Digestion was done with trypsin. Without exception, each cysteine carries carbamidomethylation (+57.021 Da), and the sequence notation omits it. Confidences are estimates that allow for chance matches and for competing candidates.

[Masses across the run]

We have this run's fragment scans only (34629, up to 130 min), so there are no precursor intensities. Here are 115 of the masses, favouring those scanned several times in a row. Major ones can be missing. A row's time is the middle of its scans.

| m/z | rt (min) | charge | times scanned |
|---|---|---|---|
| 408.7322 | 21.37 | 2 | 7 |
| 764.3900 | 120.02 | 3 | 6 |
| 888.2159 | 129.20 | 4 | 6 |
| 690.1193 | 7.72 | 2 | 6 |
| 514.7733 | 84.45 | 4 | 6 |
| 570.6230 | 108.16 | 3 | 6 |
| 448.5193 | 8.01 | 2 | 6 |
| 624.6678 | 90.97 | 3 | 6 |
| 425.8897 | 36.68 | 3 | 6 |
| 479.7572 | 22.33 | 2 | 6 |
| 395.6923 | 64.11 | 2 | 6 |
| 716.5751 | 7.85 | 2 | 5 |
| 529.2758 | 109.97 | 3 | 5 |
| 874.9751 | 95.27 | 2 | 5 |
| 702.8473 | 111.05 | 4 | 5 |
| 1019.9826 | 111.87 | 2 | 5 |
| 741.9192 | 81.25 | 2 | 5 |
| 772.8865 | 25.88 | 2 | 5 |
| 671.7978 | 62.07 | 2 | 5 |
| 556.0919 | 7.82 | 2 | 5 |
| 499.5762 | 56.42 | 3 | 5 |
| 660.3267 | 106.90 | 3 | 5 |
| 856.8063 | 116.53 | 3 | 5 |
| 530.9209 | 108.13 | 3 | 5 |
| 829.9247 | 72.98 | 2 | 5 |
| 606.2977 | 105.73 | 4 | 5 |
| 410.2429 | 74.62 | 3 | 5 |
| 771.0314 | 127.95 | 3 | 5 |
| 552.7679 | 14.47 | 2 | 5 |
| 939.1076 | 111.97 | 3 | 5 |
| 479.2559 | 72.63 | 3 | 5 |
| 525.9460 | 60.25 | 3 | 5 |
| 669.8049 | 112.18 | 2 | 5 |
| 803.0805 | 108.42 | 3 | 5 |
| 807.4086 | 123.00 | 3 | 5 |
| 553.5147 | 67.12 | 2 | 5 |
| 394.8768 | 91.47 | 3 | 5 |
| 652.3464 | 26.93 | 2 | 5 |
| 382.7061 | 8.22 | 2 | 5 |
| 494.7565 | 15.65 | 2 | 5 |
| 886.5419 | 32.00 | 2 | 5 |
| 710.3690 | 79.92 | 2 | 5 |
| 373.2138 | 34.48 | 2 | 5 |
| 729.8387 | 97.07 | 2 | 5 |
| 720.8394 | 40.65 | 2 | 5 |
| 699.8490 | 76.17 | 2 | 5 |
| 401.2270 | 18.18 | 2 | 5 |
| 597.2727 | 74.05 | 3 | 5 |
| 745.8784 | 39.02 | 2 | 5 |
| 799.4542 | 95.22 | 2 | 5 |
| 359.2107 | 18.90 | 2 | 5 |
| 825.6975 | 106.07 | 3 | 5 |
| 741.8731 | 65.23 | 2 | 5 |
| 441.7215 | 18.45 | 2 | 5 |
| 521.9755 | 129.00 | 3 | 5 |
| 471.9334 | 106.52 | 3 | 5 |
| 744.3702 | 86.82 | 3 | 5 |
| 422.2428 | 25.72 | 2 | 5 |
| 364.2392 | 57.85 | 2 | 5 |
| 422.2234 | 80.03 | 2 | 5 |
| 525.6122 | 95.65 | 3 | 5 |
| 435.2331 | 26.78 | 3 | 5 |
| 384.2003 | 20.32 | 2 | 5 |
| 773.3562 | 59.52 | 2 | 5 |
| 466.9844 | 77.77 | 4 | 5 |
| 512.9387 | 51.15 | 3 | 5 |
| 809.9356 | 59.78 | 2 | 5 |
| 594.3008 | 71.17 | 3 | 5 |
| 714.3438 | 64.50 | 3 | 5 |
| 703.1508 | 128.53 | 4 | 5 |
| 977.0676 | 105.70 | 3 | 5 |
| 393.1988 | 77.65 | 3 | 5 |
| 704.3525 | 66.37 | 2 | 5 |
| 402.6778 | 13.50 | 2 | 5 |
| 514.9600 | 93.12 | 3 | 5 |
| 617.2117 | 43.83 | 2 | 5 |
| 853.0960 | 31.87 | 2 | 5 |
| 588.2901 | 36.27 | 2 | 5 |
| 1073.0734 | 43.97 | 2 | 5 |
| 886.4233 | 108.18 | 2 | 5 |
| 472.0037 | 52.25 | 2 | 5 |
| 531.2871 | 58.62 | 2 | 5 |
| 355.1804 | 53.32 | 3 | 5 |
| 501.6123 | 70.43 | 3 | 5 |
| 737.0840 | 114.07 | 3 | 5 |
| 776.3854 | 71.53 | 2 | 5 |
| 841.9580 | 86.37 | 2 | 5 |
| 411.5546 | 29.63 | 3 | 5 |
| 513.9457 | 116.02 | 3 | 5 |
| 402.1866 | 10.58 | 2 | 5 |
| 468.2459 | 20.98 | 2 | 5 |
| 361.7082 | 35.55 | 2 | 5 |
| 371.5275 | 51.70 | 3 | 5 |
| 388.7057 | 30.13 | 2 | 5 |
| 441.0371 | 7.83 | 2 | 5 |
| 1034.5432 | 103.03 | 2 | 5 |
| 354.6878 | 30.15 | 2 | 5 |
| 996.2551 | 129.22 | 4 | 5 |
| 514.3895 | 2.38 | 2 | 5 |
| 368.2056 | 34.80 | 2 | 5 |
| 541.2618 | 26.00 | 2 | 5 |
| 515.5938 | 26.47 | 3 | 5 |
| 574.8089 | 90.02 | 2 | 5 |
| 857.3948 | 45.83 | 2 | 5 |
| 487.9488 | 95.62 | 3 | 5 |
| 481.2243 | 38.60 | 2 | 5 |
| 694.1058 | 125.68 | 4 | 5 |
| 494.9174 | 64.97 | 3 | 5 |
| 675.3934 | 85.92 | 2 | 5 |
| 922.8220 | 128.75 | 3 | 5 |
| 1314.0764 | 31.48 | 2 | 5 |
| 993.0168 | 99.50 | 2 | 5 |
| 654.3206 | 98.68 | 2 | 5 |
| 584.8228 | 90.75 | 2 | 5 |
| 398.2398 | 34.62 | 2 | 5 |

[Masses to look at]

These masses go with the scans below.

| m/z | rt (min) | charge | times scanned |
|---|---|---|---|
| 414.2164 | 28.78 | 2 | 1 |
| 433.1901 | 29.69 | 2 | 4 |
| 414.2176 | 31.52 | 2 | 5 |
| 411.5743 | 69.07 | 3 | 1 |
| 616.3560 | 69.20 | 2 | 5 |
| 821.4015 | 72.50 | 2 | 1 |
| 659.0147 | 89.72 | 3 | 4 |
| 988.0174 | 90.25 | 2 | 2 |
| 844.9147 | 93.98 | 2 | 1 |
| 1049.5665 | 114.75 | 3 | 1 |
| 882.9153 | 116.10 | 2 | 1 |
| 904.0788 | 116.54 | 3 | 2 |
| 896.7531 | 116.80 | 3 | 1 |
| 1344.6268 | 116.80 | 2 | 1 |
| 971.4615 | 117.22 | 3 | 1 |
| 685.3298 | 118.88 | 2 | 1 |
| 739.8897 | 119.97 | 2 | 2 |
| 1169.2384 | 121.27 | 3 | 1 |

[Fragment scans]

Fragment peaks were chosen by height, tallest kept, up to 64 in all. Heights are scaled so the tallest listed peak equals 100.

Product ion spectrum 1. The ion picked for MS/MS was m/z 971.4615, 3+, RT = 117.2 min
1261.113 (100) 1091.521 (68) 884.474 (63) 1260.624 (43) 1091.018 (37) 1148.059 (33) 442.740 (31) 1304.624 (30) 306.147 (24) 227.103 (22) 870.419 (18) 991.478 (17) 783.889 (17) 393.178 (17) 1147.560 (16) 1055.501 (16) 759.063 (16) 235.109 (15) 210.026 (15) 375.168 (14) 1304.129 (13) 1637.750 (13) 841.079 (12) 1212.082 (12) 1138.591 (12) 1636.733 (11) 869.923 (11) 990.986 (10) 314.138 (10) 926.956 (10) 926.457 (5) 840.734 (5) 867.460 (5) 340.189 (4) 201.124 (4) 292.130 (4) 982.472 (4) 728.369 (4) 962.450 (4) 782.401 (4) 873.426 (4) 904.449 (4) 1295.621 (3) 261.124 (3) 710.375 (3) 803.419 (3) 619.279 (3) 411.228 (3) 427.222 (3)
Interpretation: TGFSPEIAEELGDYQYLDPNEVNRR
ID confidence: confident
What each peak is: y18²⁺ iso1 at 1091.521 | y7 at 884.474 | y21²⁺ at 1260.624 | y18²⁺ at 1091.018 | y19²⁺ iso1 at 1148.059 | y7²⁺ at 442.740 | y22²⁺ iso1 at 1304.624 | b3 at 306.147 | internal PE at 227.103 | y14²⁺ iso1 at 870.419 | y16²⁺ iso1 at 991.478 | y12²⁺ at 783.889 | b4 at 393.178 | y19²⁺ at 1147.560 | y17²⁺ at 1055.501 | internal FS at 235.109 | b4-H2O at 375.168 | y22²⁺ at 1304.129 | b15 at 1637.750 | y20²⁺ at 1212.082 | y14²⁺ at 869.923 | y16²⁺ at 990.986 | internal SPE at 314.138 | y15²⁺ iso1 at 926.956 | y15²⁺ at 926.457 | internal PEI at 340.189 | internal YQ at 292.130 | y8-NH3 at 982.472 | y22-NH3²⁺ at 1295.621 | b6 at 619.279 | internal PEIA at 411.228 | internal SPEI at 427.222

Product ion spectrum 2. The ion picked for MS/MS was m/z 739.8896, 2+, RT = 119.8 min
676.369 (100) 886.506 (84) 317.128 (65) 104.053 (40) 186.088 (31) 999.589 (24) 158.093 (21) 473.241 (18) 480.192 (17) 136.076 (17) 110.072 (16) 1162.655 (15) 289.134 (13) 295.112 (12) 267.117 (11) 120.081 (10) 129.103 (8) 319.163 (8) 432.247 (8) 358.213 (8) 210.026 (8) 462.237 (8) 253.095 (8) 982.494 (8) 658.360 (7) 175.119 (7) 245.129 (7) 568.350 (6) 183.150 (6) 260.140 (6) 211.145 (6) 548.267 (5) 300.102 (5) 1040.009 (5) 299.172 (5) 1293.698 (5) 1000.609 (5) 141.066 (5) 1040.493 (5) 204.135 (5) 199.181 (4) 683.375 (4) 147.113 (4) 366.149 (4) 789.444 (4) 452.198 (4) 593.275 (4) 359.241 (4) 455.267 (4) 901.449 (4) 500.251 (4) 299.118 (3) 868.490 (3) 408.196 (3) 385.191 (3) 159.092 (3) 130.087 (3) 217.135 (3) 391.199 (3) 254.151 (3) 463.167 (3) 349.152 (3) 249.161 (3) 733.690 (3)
Interpretation: NAMYLPIPFIDGK
ID confidence: confident
What each peak is: y6 at 676.369 | y8 at 886.506 | b3 at 317.128 | imm. M at 104.053 | b2 at 186.088 | y9 at 999.589 | a2 at 158.093 | internal PFID at 473.241 | b4 at 480.192 | imm. Y at 136.076 | y10 at 1162.655 | a3 at 289.134 | internal MY at 295.112 | internal MY-CO at 267.117 | imm. F at 120.081 | y1-H2O at 129.103 | y3 at 319.163 | y4 at 432.247 | internal IPF at 358.213 | y6-H2O at 658.360 | internal PF at 245.129 | internal PIPFI at 568.350 | internal LP-CO at 183.150 | internal LP at 211.145 | b3-NH3 at 300.102 | y11 at 1293.698 | y2 at 204.135 | internal PIPFID at 683.375 | y1 at 147.113 | internal AMY at 366.149 | a4 at 452.198 | b5 at 593.275 | internal PIPF at 455.267 | b3-H2O at 299.118 | y8-H2O at 868.490 | internal MYL at 408.196 | y1-NH3 at 130.087 | internal PF-CO at 217.135 | b4-NH3 at 463.167

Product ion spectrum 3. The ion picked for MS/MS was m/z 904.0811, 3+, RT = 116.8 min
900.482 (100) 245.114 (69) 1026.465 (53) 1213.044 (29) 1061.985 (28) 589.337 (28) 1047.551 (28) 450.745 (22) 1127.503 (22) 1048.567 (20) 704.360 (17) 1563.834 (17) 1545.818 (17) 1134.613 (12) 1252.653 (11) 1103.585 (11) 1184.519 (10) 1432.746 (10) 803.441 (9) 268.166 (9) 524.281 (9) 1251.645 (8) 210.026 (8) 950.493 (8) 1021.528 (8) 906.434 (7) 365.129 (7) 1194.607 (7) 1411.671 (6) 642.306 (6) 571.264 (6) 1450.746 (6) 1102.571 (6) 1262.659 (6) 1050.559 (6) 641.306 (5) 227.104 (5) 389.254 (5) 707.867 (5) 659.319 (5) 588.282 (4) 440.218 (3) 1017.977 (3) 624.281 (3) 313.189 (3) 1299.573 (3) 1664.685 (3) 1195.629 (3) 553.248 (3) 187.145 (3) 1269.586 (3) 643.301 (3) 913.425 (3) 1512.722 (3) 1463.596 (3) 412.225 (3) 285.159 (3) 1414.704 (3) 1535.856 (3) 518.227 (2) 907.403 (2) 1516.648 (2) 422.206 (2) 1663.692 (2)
Interpretation: ATIGNMAPEYGATCGFFPVDAETIR with a sodium ion in place of a proton (+21.982 Da) (unlocalised)
ID confidence: fairly confident
What each peak is: y8 at 900.482 | y18²⁺ at 1026.465 | y22²⁺ at 1213.044 | y19²⁺ at 1061.985 | y5 at 589.337 | y9 at 1047.551 | y8²⁺ at 450.745 | y20²⁺ at 1127.503 | y6 at 704.360 | y11 iso1 at 1252.653 | y21²⁺ at 1184.519 | b3-H2O at 268.166 | y9²⁺ at 524.281 | y11 at 1251.645 | internal CGF at 365.129 | y10 at 1194.607 | y12 at 1411.671 | b6-NH3 at 571.264 | b7-H2O at 641.306 | y3 at 389.254 | b7 at 659.319 | b6 at 588.282 | b5-NH3 at 440.218 | b13 at 1299.573 | b16 iso1 at 1664.685 | y23²⁺ at 1269.586 | y13 at 1512.722 | internal IGN at 285.159 | b9 at 907.403 | b16 at 1663.692

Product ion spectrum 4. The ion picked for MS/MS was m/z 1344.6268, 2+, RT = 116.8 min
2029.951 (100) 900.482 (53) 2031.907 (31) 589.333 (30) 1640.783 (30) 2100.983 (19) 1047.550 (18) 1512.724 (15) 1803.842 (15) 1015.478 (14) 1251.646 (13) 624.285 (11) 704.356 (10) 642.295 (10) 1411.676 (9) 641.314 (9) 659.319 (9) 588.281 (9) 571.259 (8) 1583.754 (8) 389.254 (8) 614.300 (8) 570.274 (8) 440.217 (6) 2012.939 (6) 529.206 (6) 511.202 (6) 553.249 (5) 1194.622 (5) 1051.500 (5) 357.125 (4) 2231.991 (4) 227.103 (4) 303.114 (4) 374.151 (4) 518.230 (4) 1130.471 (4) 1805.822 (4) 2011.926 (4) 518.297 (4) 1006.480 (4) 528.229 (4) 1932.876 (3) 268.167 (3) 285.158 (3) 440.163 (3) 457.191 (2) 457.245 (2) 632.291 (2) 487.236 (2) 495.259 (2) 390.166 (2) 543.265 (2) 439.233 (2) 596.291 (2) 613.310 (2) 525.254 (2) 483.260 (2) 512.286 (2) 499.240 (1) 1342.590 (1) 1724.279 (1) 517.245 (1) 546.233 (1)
Relative to scan 3, this peptide measures about 21.98 Da lighter. The peaks in common include scan 3's y5, y6, y8, y9, y10, y11, y12 and y13. Moved by the same mass, divided by the ion's charge: that scan's y18²⁺ to 1015.478.
Interpretation: ATIGNMAPEYGATCGFFPVDAETIR
ID confidence: confident
What each peak is: y18 at 2029.951 | y8 at 900.482 | y5 at 589.333 | y15 at 1640.783 | y19 at 2100.983 | y9 at 1047.550 | y13 at 1512.724 | y16 at 1803.842 | y18²⁺ at 1015.478 | y11 at 1251.646 | y6 at 704.356 | b7-NH3 at 642.295 | y12 at 1411.676 | b7-H2O at 641.314 | b7 at 659.319 | b6 at 588.281 | b6-NH3 at 571.259 | y14 at 1583.754 | y3 at 389.254 | b6-H2O at 570.274 | b5-NH3 at 440.217 | y18-NH3 at 2012.939 | y10 at 1194.622 | y20 at 2231.991 | internal PE at 227.103 | internal GNM at 303.114 | internal GNMA at 374.151 | internal PEYGA at 518.230 | y18-H2O at 2011.926 | y4 at 518.297 | y18-H2O²⁺ at 1006.480 | y17 at 1932.876 | b3-H2O at 268.167 | internal IGN at 285.158 | b5 at 457.245 | internal PEY at 390.166 | b5-H2O at 439.233

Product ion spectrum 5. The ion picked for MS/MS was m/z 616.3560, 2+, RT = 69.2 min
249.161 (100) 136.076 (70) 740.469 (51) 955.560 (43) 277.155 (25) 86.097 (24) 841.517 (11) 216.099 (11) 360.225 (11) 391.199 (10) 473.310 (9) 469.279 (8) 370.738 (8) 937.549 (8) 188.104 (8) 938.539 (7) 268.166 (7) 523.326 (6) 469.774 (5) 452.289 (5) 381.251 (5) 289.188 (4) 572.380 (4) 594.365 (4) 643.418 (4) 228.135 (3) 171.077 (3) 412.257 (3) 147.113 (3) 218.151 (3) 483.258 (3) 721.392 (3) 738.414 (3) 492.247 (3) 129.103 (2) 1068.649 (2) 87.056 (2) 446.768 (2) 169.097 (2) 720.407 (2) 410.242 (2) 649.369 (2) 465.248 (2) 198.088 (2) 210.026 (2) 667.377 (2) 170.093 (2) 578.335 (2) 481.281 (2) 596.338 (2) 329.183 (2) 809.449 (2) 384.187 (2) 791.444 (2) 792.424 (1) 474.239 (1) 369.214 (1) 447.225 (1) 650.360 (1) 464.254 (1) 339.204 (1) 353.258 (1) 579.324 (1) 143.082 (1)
Interpretation: YINTPAVIAAAK
ID confidence: confident
What each peak is: a2 at 249.161 | imm. Y at 136.076 | y8 at 740.469 | y10 at 955.560 | b2 at 277.155 | imm. L/I at 86.097 | y9 at 841.517 | internal NT at 216.099 | y4 at 360.225 | b3 at 391.199 | y5 at 473.310 | y10-H2O²⁺ at 469.279 | y8²⁺ at 370.738 | y10-H2O at 937.549 | internal NT-CO at 188.104 | y10-NH3 at 938.539 | internal PAV at 268.166 | internal PAVIAA at 523.326 | y10-NH3²⁺ at 469.774 | internal PAVIA at 452.289 | internal PAVI at 381.251 | y3 at 289.188 | y6 at 572.380 | y7 at 643.418 | internal IN at 228.135 | y9-H2O²⁺ at 412.257 | y1 at 147.113 | y2 at 218.151 | b4 at 492.247 | y1-H2O at 129.103 | y11 at 1068.649 | imm. N at 87.056 | internal PA at 169.097 | internal NT-H2O at 198.088 | internal INT at 329.183 | internal NTPA at 384.187 | b4-H2O at 474.239 | internal TPAV at 369.214 | a4 at 464.254 | internal AA at 143.082

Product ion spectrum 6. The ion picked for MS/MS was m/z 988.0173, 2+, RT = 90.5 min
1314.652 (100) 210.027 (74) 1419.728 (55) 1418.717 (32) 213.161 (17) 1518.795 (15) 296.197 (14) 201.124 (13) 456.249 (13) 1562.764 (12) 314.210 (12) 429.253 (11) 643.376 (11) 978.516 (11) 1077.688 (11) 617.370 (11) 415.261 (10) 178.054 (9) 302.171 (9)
Interpretation: LVTVTFPENYQASHLAGK
ID confidence: tentative
What each peak is: y12 at 1314.652 | b2 at 213.161 | b3-H2O at 296.197 | y14 at 1562.764 | b3 at 314.210 | b6-H2O at 643.376 | internal TVT at 302.171

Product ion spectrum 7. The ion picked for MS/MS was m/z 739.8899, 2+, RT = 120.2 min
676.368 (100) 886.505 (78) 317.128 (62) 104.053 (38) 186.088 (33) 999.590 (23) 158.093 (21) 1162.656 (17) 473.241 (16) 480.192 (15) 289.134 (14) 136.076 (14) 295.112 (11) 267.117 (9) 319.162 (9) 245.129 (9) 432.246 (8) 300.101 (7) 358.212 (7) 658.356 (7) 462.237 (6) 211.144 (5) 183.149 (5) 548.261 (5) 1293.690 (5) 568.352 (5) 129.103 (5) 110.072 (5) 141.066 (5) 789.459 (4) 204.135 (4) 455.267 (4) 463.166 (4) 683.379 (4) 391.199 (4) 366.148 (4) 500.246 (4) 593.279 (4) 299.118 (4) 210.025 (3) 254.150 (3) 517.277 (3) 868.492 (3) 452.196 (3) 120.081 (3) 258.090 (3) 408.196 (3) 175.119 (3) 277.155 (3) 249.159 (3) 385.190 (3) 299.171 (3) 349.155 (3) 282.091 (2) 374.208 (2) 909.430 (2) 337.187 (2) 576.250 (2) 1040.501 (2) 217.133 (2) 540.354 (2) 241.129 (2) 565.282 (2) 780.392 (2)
Same precursor as scan 2 and at about the same time. Recurring here: scan 2's y2, y3, y4, y6, y8, y9, y10 and y11.
Interpretation: NAMYLPIPFIDGK
ID confidence: confident
What each peak is: y6 at 676.368 | y8 at 886.505 | b3 at 317.128 | imm. M at 104.053 | b2 at 186.088 | y9 at 999.590 | a2 at 158.093 | y10 at 1162.656 | internal PFID at 473.241 | b4 at 480.192 | a3 at 289.134 | imm. Y at 136.076 | internal MY at 295.112 | internal MY-CO at 267.117 | y3 at 319.162 | internal PF at 245.129 | y4 at 432.246 | b3-NH3 at 300.101 | internal IPF at 358.212 | y6-H2O at 658.356 | internal LP at 211.144 | internal LP-CO at 183.149 | y11 at 1293.690 | internal PIPFI at 568.352 | y1-H2O at 129.103 | y7 at 789.459 | y2 at 204.135 | internal PIPF at 455.267 | b4-NH3 at 463.166 | internal PIPFID at 683.379 | internal AMY at 366.148 | b5 at 593.279 | b3-H2O at 299.118 | y8-H2O at 868.492 | a4 at 452.196 | imm. F at 120.081 | internal MYL at 408.196 | internal YL at 277.155 | internal YL-CO at 249.159 | internal YLP at 374.208 | b5-NH3 at 576.250 | internal PF-CO at 217.133 | a5 at 565.282

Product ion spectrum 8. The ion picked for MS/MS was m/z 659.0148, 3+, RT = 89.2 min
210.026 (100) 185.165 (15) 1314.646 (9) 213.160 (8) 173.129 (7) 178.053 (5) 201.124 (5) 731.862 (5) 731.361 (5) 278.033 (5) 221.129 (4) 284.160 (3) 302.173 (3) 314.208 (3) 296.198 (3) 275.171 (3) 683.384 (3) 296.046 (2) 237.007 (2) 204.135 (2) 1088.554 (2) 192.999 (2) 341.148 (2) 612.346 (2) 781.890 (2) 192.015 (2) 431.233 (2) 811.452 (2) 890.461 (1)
Interpretation: LVTVTFPENYQASHLAGK
ID confidence: confident
What each peak is: a2 at 185.165 | y12 at 1314.646 | b2 at 213.160 | y13²⁺ iso1 at 731.862 | y13²⁺ at 731.361 | internal TVT-H2O at 284.160 | internal TVT at 302.173 | b3 at 314.208 | b3-H2O at 296.198 | y3 at 275.171 | y7 at 683.384 | y2 at 204.135 | y10 at 1088.554 | internal PEN at 341.148 | y6 at 612.346 | y14²⁺ at 781.890

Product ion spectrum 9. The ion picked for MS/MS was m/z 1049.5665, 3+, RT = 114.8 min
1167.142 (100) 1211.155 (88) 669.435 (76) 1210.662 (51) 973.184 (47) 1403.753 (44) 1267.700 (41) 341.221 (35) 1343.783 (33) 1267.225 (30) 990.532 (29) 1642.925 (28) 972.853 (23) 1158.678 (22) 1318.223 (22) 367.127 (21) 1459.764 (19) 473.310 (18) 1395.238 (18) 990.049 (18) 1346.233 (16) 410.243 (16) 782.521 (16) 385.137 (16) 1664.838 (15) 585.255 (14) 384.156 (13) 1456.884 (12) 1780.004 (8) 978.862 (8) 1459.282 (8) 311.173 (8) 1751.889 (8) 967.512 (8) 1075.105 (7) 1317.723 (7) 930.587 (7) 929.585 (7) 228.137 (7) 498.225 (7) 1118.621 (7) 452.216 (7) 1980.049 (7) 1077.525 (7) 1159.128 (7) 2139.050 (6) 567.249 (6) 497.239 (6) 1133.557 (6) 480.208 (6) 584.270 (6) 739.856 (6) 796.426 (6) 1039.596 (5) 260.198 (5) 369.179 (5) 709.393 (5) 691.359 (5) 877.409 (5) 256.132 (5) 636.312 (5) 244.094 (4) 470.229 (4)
Interpretation: LVQN[+0.9840]GTLSPSAVGAAHGEIGQTQFLPVNVLK
ID confidence: fairly confident
What each peak is: y23²⁺ at 1167.142 | y24²⁺ iso1 at 1211.155 | y6 at 669.435 | y24²⁺ at 1210.662 | y28²⁺ at 1403.753 | b3 at 341.221 | y12 at 1343.783 | y15 at 1642.925 | y10 at 1158.678 | y26²⁺ iso1 at 1318.223 | y4 at 473.310 | y28-NH3²⁺ at 1395.238 | y19²⁺ at 990.049 | y27²⁺ at 1346.233 | internal PVNV at 410.243 | y7 at 782.521 | y13 at 1456.884 | y16 at 1780.004 | y29³⁺ at 978.862 | y29-NH3²⁺ at 1459.282 | internal PVN at 311.173 | y21²⁺ at 1075.105 | y26²⁺ at 1317.723 | y8 iso1 at 930.587 | y8 at 929.585 | internal VQ at 228.137 | y22²⁺ at 1118.621 | b8-H2O at 796.426 | y20²⁺ at 1039.596 | y2 at 260.198 | b7-H2O at 709.393 | internal PSA at 256.132 | internal QN[+0.9840] at 244.094

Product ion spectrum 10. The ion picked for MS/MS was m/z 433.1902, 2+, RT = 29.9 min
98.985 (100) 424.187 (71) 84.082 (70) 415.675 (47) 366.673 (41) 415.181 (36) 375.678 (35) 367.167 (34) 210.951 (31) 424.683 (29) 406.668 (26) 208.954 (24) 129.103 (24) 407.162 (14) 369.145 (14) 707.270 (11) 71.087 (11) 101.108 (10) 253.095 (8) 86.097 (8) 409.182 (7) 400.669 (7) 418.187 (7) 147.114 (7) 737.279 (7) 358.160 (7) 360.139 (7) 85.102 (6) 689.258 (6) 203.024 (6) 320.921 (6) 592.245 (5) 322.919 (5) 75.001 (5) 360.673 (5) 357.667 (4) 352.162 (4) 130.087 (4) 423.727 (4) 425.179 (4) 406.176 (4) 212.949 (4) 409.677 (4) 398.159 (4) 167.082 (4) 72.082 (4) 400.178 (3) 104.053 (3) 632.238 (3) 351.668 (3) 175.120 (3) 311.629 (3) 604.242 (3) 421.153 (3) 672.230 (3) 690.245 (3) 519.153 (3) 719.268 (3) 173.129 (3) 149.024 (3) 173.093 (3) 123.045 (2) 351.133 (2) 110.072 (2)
Interpretation: DHIDLSK with a calcium ion in place of two protons (+37.947 Da); the site is not settled
ID confidence: fairly confident
What each peak is: precursor-H2O²⁺ at 424.187 | imm. K-NH3 at 84.082 | y6-H2O²⁺ at 366.673 | y6²⁺ at 375.678 | y6-NH3²⁺ at 367.167 | precursor-NH3²⁺ at 424.683 | y1-H2O at 129.103 | imm. K at 101.108 | b2 at 253.095 | imm. L/I at 86.097 | y1 at 147.114 | b6²⁺ at 360.139 | y1-NH3 at 130.087 | b5 at 632.238 | a5 at 604.242 | b4 at 519.153 | b6 at 719.268 | b6-H2O²⁺ at 351.133 | imm. H at 110.072

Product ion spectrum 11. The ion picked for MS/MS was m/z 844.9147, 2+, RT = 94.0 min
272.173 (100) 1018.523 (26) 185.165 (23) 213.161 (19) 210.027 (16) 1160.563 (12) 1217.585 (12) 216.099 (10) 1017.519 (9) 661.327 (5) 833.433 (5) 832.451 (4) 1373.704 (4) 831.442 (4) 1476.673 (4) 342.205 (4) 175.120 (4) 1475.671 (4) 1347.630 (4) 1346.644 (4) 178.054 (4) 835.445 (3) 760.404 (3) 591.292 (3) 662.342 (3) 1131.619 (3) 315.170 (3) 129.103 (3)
Interpretation: IVEEGPTEEIFGDPR isolated at M+1
ID confidence: confident
What each peak is: y2 at 272.173 | a2 at 185.165 | b2 at 213.161 | y10 at 1160.563 | y11 at 1217.585 | y13 iso1 at 1476.673 | b3 at 342.205 | y1 at 175.120 | y13 at 1475.671 | y5 at 591.292

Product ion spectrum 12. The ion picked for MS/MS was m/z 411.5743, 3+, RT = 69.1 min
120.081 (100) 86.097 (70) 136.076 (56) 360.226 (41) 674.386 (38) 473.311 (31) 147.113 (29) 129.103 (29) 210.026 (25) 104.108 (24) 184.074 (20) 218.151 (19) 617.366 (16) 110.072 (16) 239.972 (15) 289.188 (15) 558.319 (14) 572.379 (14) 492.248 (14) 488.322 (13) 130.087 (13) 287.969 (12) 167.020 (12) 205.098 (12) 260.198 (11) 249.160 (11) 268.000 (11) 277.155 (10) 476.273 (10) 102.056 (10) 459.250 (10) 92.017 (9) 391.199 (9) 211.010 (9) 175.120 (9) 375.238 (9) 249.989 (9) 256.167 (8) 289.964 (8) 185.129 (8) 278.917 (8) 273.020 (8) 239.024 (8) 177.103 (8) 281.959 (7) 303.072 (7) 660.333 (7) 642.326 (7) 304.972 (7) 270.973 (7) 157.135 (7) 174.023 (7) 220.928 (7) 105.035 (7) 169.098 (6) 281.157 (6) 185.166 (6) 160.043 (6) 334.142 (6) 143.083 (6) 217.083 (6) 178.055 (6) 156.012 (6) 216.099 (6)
Interpretation: YINTPAVIAAAK isolated at M+1
ID confidence: confident
What each peak is: imm. L/I at 86.097 | imm. Y at 136.076 | y4 at 360.226 | y5 at 473.311 | y1 at 147.113 | y1-H2O at 129.103 | y2 at 218.151 | y3 at 289.188 | y6 at 572.379 | b4 at 492.248 | y1-NH3 at 130.087 | a2 at 249.160 | b2 at 277.155 | b3 at 391.199 | internal IAA at 256.167 | b6 at 660.333 | b6-H2O at 642.326

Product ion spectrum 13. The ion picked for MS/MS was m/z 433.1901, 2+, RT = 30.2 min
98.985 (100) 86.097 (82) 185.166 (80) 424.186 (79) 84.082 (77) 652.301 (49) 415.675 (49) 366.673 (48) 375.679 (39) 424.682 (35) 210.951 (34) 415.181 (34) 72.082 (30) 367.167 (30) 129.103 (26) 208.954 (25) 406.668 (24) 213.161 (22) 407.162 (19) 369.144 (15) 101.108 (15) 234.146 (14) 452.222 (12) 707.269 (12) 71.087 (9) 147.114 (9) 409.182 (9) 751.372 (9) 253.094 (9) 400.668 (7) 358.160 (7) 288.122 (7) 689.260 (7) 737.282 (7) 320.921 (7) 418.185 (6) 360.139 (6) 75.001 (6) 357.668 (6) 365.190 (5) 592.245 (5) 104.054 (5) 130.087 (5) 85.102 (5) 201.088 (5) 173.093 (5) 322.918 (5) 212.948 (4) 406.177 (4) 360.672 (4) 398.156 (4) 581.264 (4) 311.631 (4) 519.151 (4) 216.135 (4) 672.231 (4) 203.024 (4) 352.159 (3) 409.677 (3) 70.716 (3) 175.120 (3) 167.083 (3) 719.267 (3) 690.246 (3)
Same precursor as scan 10 and at about the same time. Shared peaks include that scan's b2, b4, b6, b6²⁺, y1 and y6²⁺.
Interpretation: DHIDLSK plus a calcium ion in place of two protons (+37.947 Da), site not determined
ID confidence: fairly confident
What each peak is: imm. L/I at 86.097 | precursor-H2O²⁺ at 424.186 | imm. K-NH3 at 84.082 | y6-H2O²⁺ at 366.673 | y6²⁺ at 375.679 | precursor-NH3²⁺ at 424.682 | y6-NH3²⁺ at 367.167 | y1-H2O at 129.103 | imm. K at 101.108 | y2 at 234.146 | y1 at 147.114 | b2 at 253.094 | b6²⁺ at 360.139 | y1-NH3 at 130.087 | b4 at 519.151 | y2-H2O at 216.135 | b6 at 719.267

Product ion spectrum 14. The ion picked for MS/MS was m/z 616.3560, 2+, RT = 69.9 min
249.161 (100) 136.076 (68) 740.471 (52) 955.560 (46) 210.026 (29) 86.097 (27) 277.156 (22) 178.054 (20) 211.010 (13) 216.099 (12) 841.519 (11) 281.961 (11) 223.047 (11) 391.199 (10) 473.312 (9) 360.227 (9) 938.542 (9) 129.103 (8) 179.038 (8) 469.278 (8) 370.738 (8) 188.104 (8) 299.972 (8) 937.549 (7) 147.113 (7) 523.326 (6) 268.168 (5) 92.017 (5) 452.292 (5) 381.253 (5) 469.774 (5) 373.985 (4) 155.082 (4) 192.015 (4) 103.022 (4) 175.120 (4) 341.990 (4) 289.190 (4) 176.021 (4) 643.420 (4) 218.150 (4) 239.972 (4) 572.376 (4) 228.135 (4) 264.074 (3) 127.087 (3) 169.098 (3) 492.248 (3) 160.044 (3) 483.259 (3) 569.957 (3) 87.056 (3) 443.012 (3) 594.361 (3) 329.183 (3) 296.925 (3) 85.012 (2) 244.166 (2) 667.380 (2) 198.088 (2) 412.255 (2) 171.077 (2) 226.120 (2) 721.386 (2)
The same precursor as scan 5. The peaks in common include scan 5's y4, y5, y6, y7, y8, y8²⁺, y9 and y10.
Interpretation: YINTPAVIAAAK
ID confidence: confident
What each peak is: a2 at 249.161 | imm. Y at 136.076 | y8 at 740.471 | y10 at 955.560 | imm. L/I at 86.097 | b2 at 277.156 | internal NT at 216.099 | y9 at 841.519 | b3 at 391.199 | y5 at 473.312 | y4 at 360.227 | y10-NH3 at 938.542 | y1-H2O at 129.103 | y10-H2O²⁺ at 469.278 | y8²⁺ at 370.738 | internal NT-CO at 188.104 | y10-H2O at 937.549 | y1 at 147.113 | internal PAVIAA at 523.326 | internal PAV at 268.168 | internal PAVIA at 452.292 | internal PAVI at 381.253 | y10-NH3²⁺ at 469.774 | y3 at 289.190 | y7 at 643.420 | y2 at 218.150 | y6 at 572.376 | internal IN at 228.135 | internal PA at 169.098 | b4 at 492.248 | imm. N at 87.056 | internal INT at 329.183 | internal NT-H2O at 198.088 | y9-H2O²⁺ at 412.255

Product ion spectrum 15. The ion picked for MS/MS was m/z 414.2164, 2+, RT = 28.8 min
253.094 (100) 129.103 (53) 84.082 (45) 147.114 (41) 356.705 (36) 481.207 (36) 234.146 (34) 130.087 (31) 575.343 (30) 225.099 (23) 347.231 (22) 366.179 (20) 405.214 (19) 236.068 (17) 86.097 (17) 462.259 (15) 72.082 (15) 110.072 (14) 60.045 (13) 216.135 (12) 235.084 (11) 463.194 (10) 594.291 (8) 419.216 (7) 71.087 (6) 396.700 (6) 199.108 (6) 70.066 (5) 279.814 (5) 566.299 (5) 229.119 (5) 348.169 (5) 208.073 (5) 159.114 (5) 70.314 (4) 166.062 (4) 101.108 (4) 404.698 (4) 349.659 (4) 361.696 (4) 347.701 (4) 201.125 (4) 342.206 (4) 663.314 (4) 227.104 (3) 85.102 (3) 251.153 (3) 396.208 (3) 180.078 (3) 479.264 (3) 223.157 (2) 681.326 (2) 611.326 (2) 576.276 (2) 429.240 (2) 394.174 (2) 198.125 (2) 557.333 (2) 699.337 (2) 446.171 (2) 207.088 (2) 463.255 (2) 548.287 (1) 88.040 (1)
Against scan 13, this peptide measures about 37.95 Da lighter. The peaks in common include scan 13's b2, y1 and y2. Shifted by that mass, divided by the ion's charge: scan 13's b4 to 481.207, b6 to 681.326, y6²⁺ to 356.705.
Interpretation: DHIDLSK
ID confidence: confident
What each peak is: b2 at 253.094 | y1-H2O at 129.103 | imm. K-NH3 at 84.082 | y1 at 147.114 | y6²⁺ at 356.705 | b4 at 481.207 | y2 at 234.146 | y1-NH3 at 130.087 | y5 at 575.343 | a2 at 225.099 | y3 at 347.231 | b3 at 366.179 | precursor-H2O²⁺ at 405.214 | imm. L/I at 86.097 | y4 at 462.259 | imm. H at 110.072 | imm. S at 60.045 | y2-H2O at 216.135 | b2-H2O at 235.084 | b4-H2O at 463.194 | b5 at 594.291 | a5 at 566.299 | internal ID at 229.119 | b3-H2O at 348.169 | imm. K at 101.108 | y6-H2O²⁺ at 347.701 | internal LS at 201.125 | internal IDL at 342.206 | b6-H2O at 663.314 | internal HI at 251.153 | internal HIDL at 479.264 | internal HI-CO at 223.157 | b6 at 681.326 | b5-H2O at 576.276 | internal IDLS at 429.240 | y5-H2O at 557.333 | a1 at 88.040

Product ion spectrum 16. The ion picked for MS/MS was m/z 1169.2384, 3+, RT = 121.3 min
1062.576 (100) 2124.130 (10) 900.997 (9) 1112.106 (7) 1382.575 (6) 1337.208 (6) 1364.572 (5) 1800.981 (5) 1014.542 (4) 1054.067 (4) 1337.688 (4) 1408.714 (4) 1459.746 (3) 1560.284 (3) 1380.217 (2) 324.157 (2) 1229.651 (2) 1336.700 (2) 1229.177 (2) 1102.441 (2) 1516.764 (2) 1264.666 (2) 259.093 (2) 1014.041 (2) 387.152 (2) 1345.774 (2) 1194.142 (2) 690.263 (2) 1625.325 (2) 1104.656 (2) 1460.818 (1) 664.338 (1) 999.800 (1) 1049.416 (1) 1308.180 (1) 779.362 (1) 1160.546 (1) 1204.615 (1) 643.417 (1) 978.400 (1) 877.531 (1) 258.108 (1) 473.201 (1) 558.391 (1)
Interpretation: GAEESDTGSGSAAYVPPEPKDDLQLNYALELLR
ID confidence: confident
What each peak is: y18²⁺ at 1062.576 | y18 at 2124.130 | y15²⁺ at 900.997 | y19²⁺ at 1112.106 | b15 at 1382.575 | y24²⁺ iso1 at 1337.208 | b15-H2O at 1364.572 | y15 at 1800.981 | y18-NH3²⁺ at 1054.067 | y26²⁺ at 1408.714 | y29²⁺ at 1560.284 | y25²⁺ at 1380.217 | internal PPE at 324.157 | y24²⁺ at 1336.700 | y21²⁺ at 1229.177 | b13-H2O at 1102.441 | y28²⁺ at 1516.764 | y22²⁺ at 1264.666 | internal EE at 259.093 | y17²⁺ at 1014.041 | b4 at 387.152 | y11 at 1345.774 | b7 at 690.263 | y9 at 1104.656 | y12 at 1460.818 | b12 at 1049.416 | y23²⁺ at 1308.180 | y5 at 643.417 | y7 at 877.531 | b3 at 258.108

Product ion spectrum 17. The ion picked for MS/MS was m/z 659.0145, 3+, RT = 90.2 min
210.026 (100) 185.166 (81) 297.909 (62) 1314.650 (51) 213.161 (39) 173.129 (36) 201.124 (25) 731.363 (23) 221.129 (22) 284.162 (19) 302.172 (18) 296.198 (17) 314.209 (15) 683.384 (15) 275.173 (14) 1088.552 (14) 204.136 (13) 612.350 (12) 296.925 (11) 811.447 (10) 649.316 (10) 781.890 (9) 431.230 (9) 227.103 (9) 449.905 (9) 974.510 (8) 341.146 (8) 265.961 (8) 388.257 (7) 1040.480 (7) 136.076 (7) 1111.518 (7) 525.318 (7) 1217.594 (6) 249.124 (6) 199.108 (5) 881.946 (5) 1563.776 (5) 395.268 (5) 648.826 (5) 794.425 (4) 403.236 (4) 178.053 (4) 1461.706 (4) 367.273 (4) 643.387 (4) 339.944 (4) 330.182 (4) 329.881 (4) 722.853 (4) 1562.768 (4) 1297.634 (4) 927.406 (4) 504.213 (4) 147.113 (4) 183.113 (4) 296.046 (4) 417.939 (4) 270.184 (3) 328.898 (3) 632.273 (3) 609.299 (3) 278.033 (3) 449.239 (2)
The same precursor as scan 8. Shared peaks include scan 8's y2, y3, y6, y7, y10, y12, y13²⁺ and y14²⁺.
Interpretation: LVTVTFPENYQASHLAGK
ID confidence: confident
What each peak is: a2 at 185.166 | y12 at 1314.650 | b2 at 213.161 | internal VT-CO at 173.129 | internal VT at 201.124 | y13²⁺ at 731.363 | internal TF-CO at 221.129 | internal TVT-H2O at 284.162 | internal TVT at 302.172 | b3-H2O at 296.198 | b3 at 314.209 | y7 at 683.384 | y3 at 275.173 | y10 at 1088.552 | y2 at 204.136 | y6 at 612.350 | y8 at 811.447 | y12-NH3²⁺ at 649.316 | y14²⁺ at 781.890 | internal PE at 227.103 | y9 at 974.510 | internal PEN at 341.146 | y4 at 388.257 | imm. Y at 136.076 | y5 at 525.318 | y11 at 1217.594 | internal TF at 249.124 | internal PE-CO at 199.108 | y16²⁺ at 881.946 | y14 iso1 at 1563.776 | b4-H2O at 395.268 | y12-H2O²⁺ at 648.826 | y8-NH3 at 794.425 | y13 at 1461.706 | b6-H2O at 643.387 | y13-NH3²⁺ at 722.853 | y14 at 1562.768 | y12-NH3 at 1297.634 | internal PENY at 504.213 | y1 at 147.113 | internal VT-H2O at 183.113 | internal PENYQ at 632.273 | y11²⁺ at 609.299 | internal TVTF at 449.239

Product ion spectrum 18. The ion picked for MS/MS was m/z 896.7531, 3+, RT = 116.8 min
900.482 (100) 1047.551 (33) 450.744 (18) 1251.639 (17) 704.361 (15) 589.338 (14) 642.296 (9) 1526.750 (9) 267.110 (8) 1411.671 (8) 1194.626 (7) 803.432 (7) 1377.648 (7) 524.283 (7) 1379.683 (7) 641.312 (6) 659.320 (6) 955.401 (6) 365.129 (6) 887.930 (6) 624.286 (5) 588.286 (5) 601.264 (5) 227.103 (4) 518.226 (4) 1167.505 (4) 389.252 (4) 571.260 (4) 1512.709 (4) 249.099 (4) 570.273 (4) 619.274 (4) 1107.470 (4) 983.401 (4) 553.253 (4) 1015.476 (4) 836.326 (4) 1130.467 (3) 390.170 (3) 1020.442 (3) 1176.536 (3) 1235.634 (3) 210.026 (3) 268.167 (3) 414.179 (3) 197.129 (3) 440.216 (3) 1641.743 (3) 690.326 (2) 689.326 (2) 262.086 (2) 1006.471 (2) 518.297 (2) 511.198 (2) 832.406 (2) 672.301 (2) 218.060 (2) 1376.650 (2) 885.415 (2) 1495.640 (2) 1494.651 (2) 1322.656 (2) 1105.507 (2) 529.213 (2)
Same neutral mass as scan 4, in a different charge state and at about the same time. Shared peaks include scan 4's y6, y8, y9, y10, y11, y12, y13 and y18²⁺.
Interpretation: ATIGNMAPEYGATCGFFPVDAETIR
ID confidence: confident
What each peak is: y8 at 900.482 | y9 at 1047.551 | y8²⁺ at 450.744 | y11 at 1251.639 | y6 at 704.361 | y5 at 589.338 | b7-NH3 at 642.296 | y12 at 1411.671 | y10 at 1194.626 | y7 at 803.432 | y9²⁺ at 524.283 | b7-H2O at 641.312 | b7 at 659.320 | internal CGF at 365.129 | b6 at 588.286 | internal PE at 227.103 | internal PEYGA at 518.226 | y3 at 389.252 | b6-NH3 at 571.260 | y13 at 1512.709 | b6-H2O at 570.273 | internal PEYGAT at 619.274 | y18²⁺ at 1015.476 | internal PEY at 390.170 | b12 at 1176.536 | b3-H2O at 268.167 | internal PV at 197.129 | b5-NH3 at 440.216 | internal TC at 262.086 | y18-H2O²⁺ at 1006.471 | y4 at 518.297 | internal CG at 218.060 | b9 at 885.415 | b15 at 1494.651 | b11 at 1105.507

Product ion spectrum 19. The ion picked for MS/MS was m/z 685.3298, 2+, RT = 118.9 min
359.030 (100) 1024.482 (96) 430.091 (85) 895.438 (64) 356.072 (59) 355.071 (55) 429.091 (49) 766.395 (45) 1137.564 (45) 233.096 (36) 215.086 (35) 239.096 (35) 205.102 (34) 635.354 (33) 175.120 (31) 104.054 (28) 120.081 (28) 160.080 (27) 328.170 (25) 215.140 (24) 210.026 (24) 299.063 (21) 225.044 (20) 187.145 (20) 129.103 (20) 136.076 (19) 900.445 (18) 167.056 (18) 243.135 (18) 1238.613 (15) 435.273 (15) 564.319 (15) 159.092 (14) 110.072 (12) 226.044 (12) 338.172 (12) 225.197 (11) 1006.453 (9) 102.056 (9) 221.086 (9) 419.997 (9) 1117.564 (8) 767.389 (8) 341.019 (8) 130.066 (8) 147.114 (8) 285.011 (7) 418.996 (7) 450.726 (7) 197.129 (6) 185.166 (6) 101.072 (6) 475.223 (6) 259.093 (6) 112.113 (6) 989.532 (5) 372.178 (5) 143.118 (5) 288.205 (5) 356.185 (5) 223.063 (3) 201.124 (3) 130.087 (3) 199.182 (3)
Interpretation: MTIEEMAEFIR
ID confidence: confident
What each peak is: y8 at 1024.482 | y7 at 895.438 | y6 at 766.395 | y9 at 1137.564 | b2 at 233.096 | b2-H2O at 215.086 | a2 at 205.102 | y5 at 635.354 | y1 at 175.120 | imm. M at 104.054 | imm. F at 120.081 | b3-H2O at 328.170 | internal TI at 215.140 | internal TI-CO at 187.145 | internal IE at 243.135 | y10 at 1238.613 | y3 at 435.273 | y4 at 564.319 | imm. E at 102.056 | internal TI-H2O at 197.129 | b4 at 475.223 | internal EE at 259.093 | internal IEE at 372.178 | y2 at 288.205

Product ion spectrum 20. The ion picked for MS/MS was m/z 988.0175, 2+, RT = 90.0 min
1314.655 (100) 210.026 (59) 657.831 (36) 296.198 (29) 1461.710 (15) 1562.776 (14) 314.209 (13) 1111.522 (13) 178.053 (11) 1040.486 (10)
Same neutral mass as scan 17, at another charge and at about the same time. The peaks in common include scan 17's b3, y12, y13 and y14.
Interpretation: LVTVTFPENYQASHLAGK
ID confidence: tentative
What each peak is: y12 at 1314.655 | y12²⁺ at 657.831 | b3-H2O at 296.198 | y13 at 1461.710 | y14 at 1562.776 | b3 at 314.209

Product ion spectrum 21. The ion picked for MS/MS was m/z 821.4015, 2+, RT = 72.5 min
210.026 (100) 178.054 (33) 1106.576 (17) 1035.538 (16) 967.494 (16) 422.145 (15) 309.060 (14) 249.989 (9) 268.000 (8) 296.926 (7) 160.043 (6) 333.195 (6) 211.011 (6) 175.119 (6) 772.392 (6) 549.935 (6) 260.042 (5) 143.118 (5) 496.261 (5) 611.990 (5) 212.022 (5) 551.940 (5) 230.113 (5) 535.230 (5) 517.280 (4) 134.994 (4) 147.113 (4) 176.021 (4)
Interpretation: AGTSTQQSAELAYWK isolated at M+1
ID confidence: fairly confident
What each peak is: y8 at 967.494 | y2 at 333.195 | y3 at 496.261 | b3 at 230.113 | y1 at 147.113

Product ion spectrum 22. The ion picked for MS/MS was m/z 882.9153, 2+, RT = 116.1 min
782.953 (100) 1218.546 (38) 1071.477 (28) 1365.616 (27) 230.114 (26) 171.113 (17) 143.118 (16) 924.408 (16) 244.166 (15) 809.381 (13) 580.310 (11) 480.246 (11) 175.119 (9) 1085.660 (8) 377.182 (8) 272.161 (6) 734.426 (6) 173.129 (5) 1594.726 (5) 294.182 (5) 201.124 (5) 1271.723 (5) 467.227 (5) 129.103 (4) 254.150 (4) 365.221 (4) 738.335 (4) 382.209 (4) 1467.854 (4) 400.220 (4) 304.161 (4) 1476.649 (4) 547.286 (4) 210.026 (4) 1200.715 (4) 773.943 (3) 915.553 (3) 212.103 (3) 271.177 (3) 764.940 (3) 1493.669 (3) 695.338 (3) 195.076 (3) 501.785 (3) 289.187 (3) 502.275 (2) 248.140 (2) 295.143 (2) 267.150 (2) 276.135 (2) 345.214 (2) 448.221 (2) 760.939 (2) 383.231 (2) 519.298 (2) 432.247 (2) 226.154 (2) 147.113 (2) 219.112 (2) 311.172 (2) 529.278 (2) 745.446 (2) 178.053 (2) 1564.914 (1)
Interpretation: AVTQFFFDNDLYER
ID confidence: confident
What each peak is: y9 at 1218.546 | y8 at 1071.477 | y10 at 1365.616 | internal TQ at 230.114 | b2 at 171.113 | a2 at 143.118 | y7 at 924.408 | a3 at 244.166 | y6 at 809.381 | y4 at 580.310 | y1 at 175.119 | internal TQF at 377.182 | b3 at 272.161 | internal VT-CO at 173.129 | y12 at 1594.726 | internal VT at 201.124 | y3 at 467.227 | b3-H2O at 254.150 | y11-H2O²⁺ at 738.335 | b4-H2O at 382.209 | b4 at 400.220 | y2 at 304.161 | y11-NH3 at 1476.649 | b5 at 547.286 | internal TQ-H2O at 212.103 | y11 at 1493.669 | y5 at 695.338 | internal QF-CO at 248.140 | internal FF at 295.143 | internal FF-CO at 267.150 | internal QF at 276.135 | b5-H2O at 529.278

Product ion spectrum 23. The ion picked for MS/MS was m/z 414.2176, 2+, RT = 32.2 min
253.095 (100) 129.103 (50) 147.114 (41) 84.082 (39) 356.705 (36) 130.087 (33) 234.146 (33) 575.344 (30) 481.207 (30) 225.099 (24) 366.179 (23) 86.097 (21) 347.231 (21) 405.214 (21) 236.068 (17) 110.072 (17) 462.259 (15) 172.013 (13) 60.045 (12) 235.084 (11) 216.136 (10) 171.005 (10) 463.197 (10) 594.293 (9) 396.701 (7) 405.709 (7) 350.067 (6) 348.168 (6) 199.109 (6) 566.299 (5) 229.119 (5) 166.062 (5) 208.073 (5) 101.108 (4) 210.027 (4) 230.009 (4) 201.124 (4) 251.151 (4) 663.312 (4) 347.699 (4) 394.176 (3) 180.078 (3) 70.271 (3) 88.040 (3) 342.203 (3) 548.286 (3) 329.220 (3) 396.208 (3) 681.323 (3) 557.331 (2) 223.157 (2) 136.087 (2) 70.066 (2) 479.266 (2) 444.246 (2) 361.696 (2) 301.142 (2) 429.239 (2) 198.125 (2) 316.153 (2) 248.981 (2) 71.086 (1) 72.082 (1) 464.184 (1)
Same precursor as scan 15, but 3 min later. The peaks in common include that scan's b5, b6, y1, y2, y3, y4, y5 and y6²⁺.
Interpretation: DHIDLSK
ID confidence: confident
What each peak is: b2 at 253.095 | y1-H2O at 129.103 | y1 at 147.114 | imm. K-NH3 at 84.082 | y6²⁺ at 356.705 | y1-NH3 at 130.087 | y2 at 234.146 | y5 at 575.344 | b4 at 481.207 | a2 at 225.099 | b3 at 366.179 | imm. L/I at 86.097 | y3 at 347.231 | precursor-H2O²⁺ at 405.214 | imm. H at 110.072 | y4 at 462.259 | imm. S at 60.045 | b2-H2O at 235.084 | y2-H2O at 216.136 | b4-H2O at 463.197 | b5 at 594.293 | precursor-NH3²⁺ at 405.709 | b3-H2O at 348.168 | a5 at 566.299 | internal ID at 229.119 | imm. K at 101.108 | internal LS at 201.124 | internal HI at 251.151 | b6-H2O at 663.312 | y6-H2O²⁺ at 347.699 | a1 at 88.040 | internal IDL at 342.203 | y3-H2O at 329.220 | b6 at 681.323 | y5-H2O at 557.331 | internal HI-CO at 223.157 | internal HIDL at 479.266 | y4-H2O at 444.246 | internal IDLS at 429.239 | internal DLS at 316.153

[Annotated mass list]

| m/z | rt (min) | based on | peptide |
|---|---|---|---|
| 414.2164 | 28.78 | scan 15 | DHIDLSK |
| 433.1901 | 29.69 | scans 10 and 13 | DHIDLSK plus a calcium ion in place of two protons (+37.947 Da), site not determined |
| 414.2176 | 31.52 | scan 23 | DHIDLSK |
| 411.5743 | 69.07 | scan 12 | YINTPAVIAAAK isolated at M+1 |
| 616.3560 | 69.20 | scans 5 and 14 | YINTPAVIAAAK |
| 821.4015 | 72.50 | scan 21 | AGTSTQQSAELAYWK isolated at M+1 |
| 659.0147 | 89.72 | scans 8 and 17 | LVTVTFPENYQASHLAGK |
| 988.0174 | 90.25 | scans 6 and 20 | LVTVTFPENYQASHLAGK (uncertain) |
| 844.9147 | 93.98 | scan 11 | IVEEGPTEEIFGDPR isolated at M+1 |
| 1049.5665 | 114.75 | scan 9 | LVQN[+0.9840]GTLSPSAVGAAHGEIGQTQFLPVNVLK |
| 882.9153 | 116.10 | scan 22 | AVTQFFFDNDLYER |
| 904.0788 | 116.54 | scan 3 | ATIGNMAPEYGATCGFFPVDAETIR + a sodium ion in place of a proton (+21.982 Da) (site open) |
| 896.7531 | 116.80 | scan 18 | ATIGNMAPEYGATCGFFPVDAETIR |
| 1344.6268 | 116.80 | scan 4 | ATIGNMAPEYGATCGFFPVDAETIR |
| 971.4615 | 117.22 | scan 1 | TGFSPEIAEELGDYQYLDPNEVNRR |
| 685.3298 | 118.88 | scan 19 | MTIEEMAEFIR |
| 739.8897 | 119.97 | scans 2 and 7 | NAMYLPIPFIDGK |
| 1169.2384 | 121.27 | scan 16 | GAEESDTGSGSAAYVPPEPKDDLQLNYALELLR |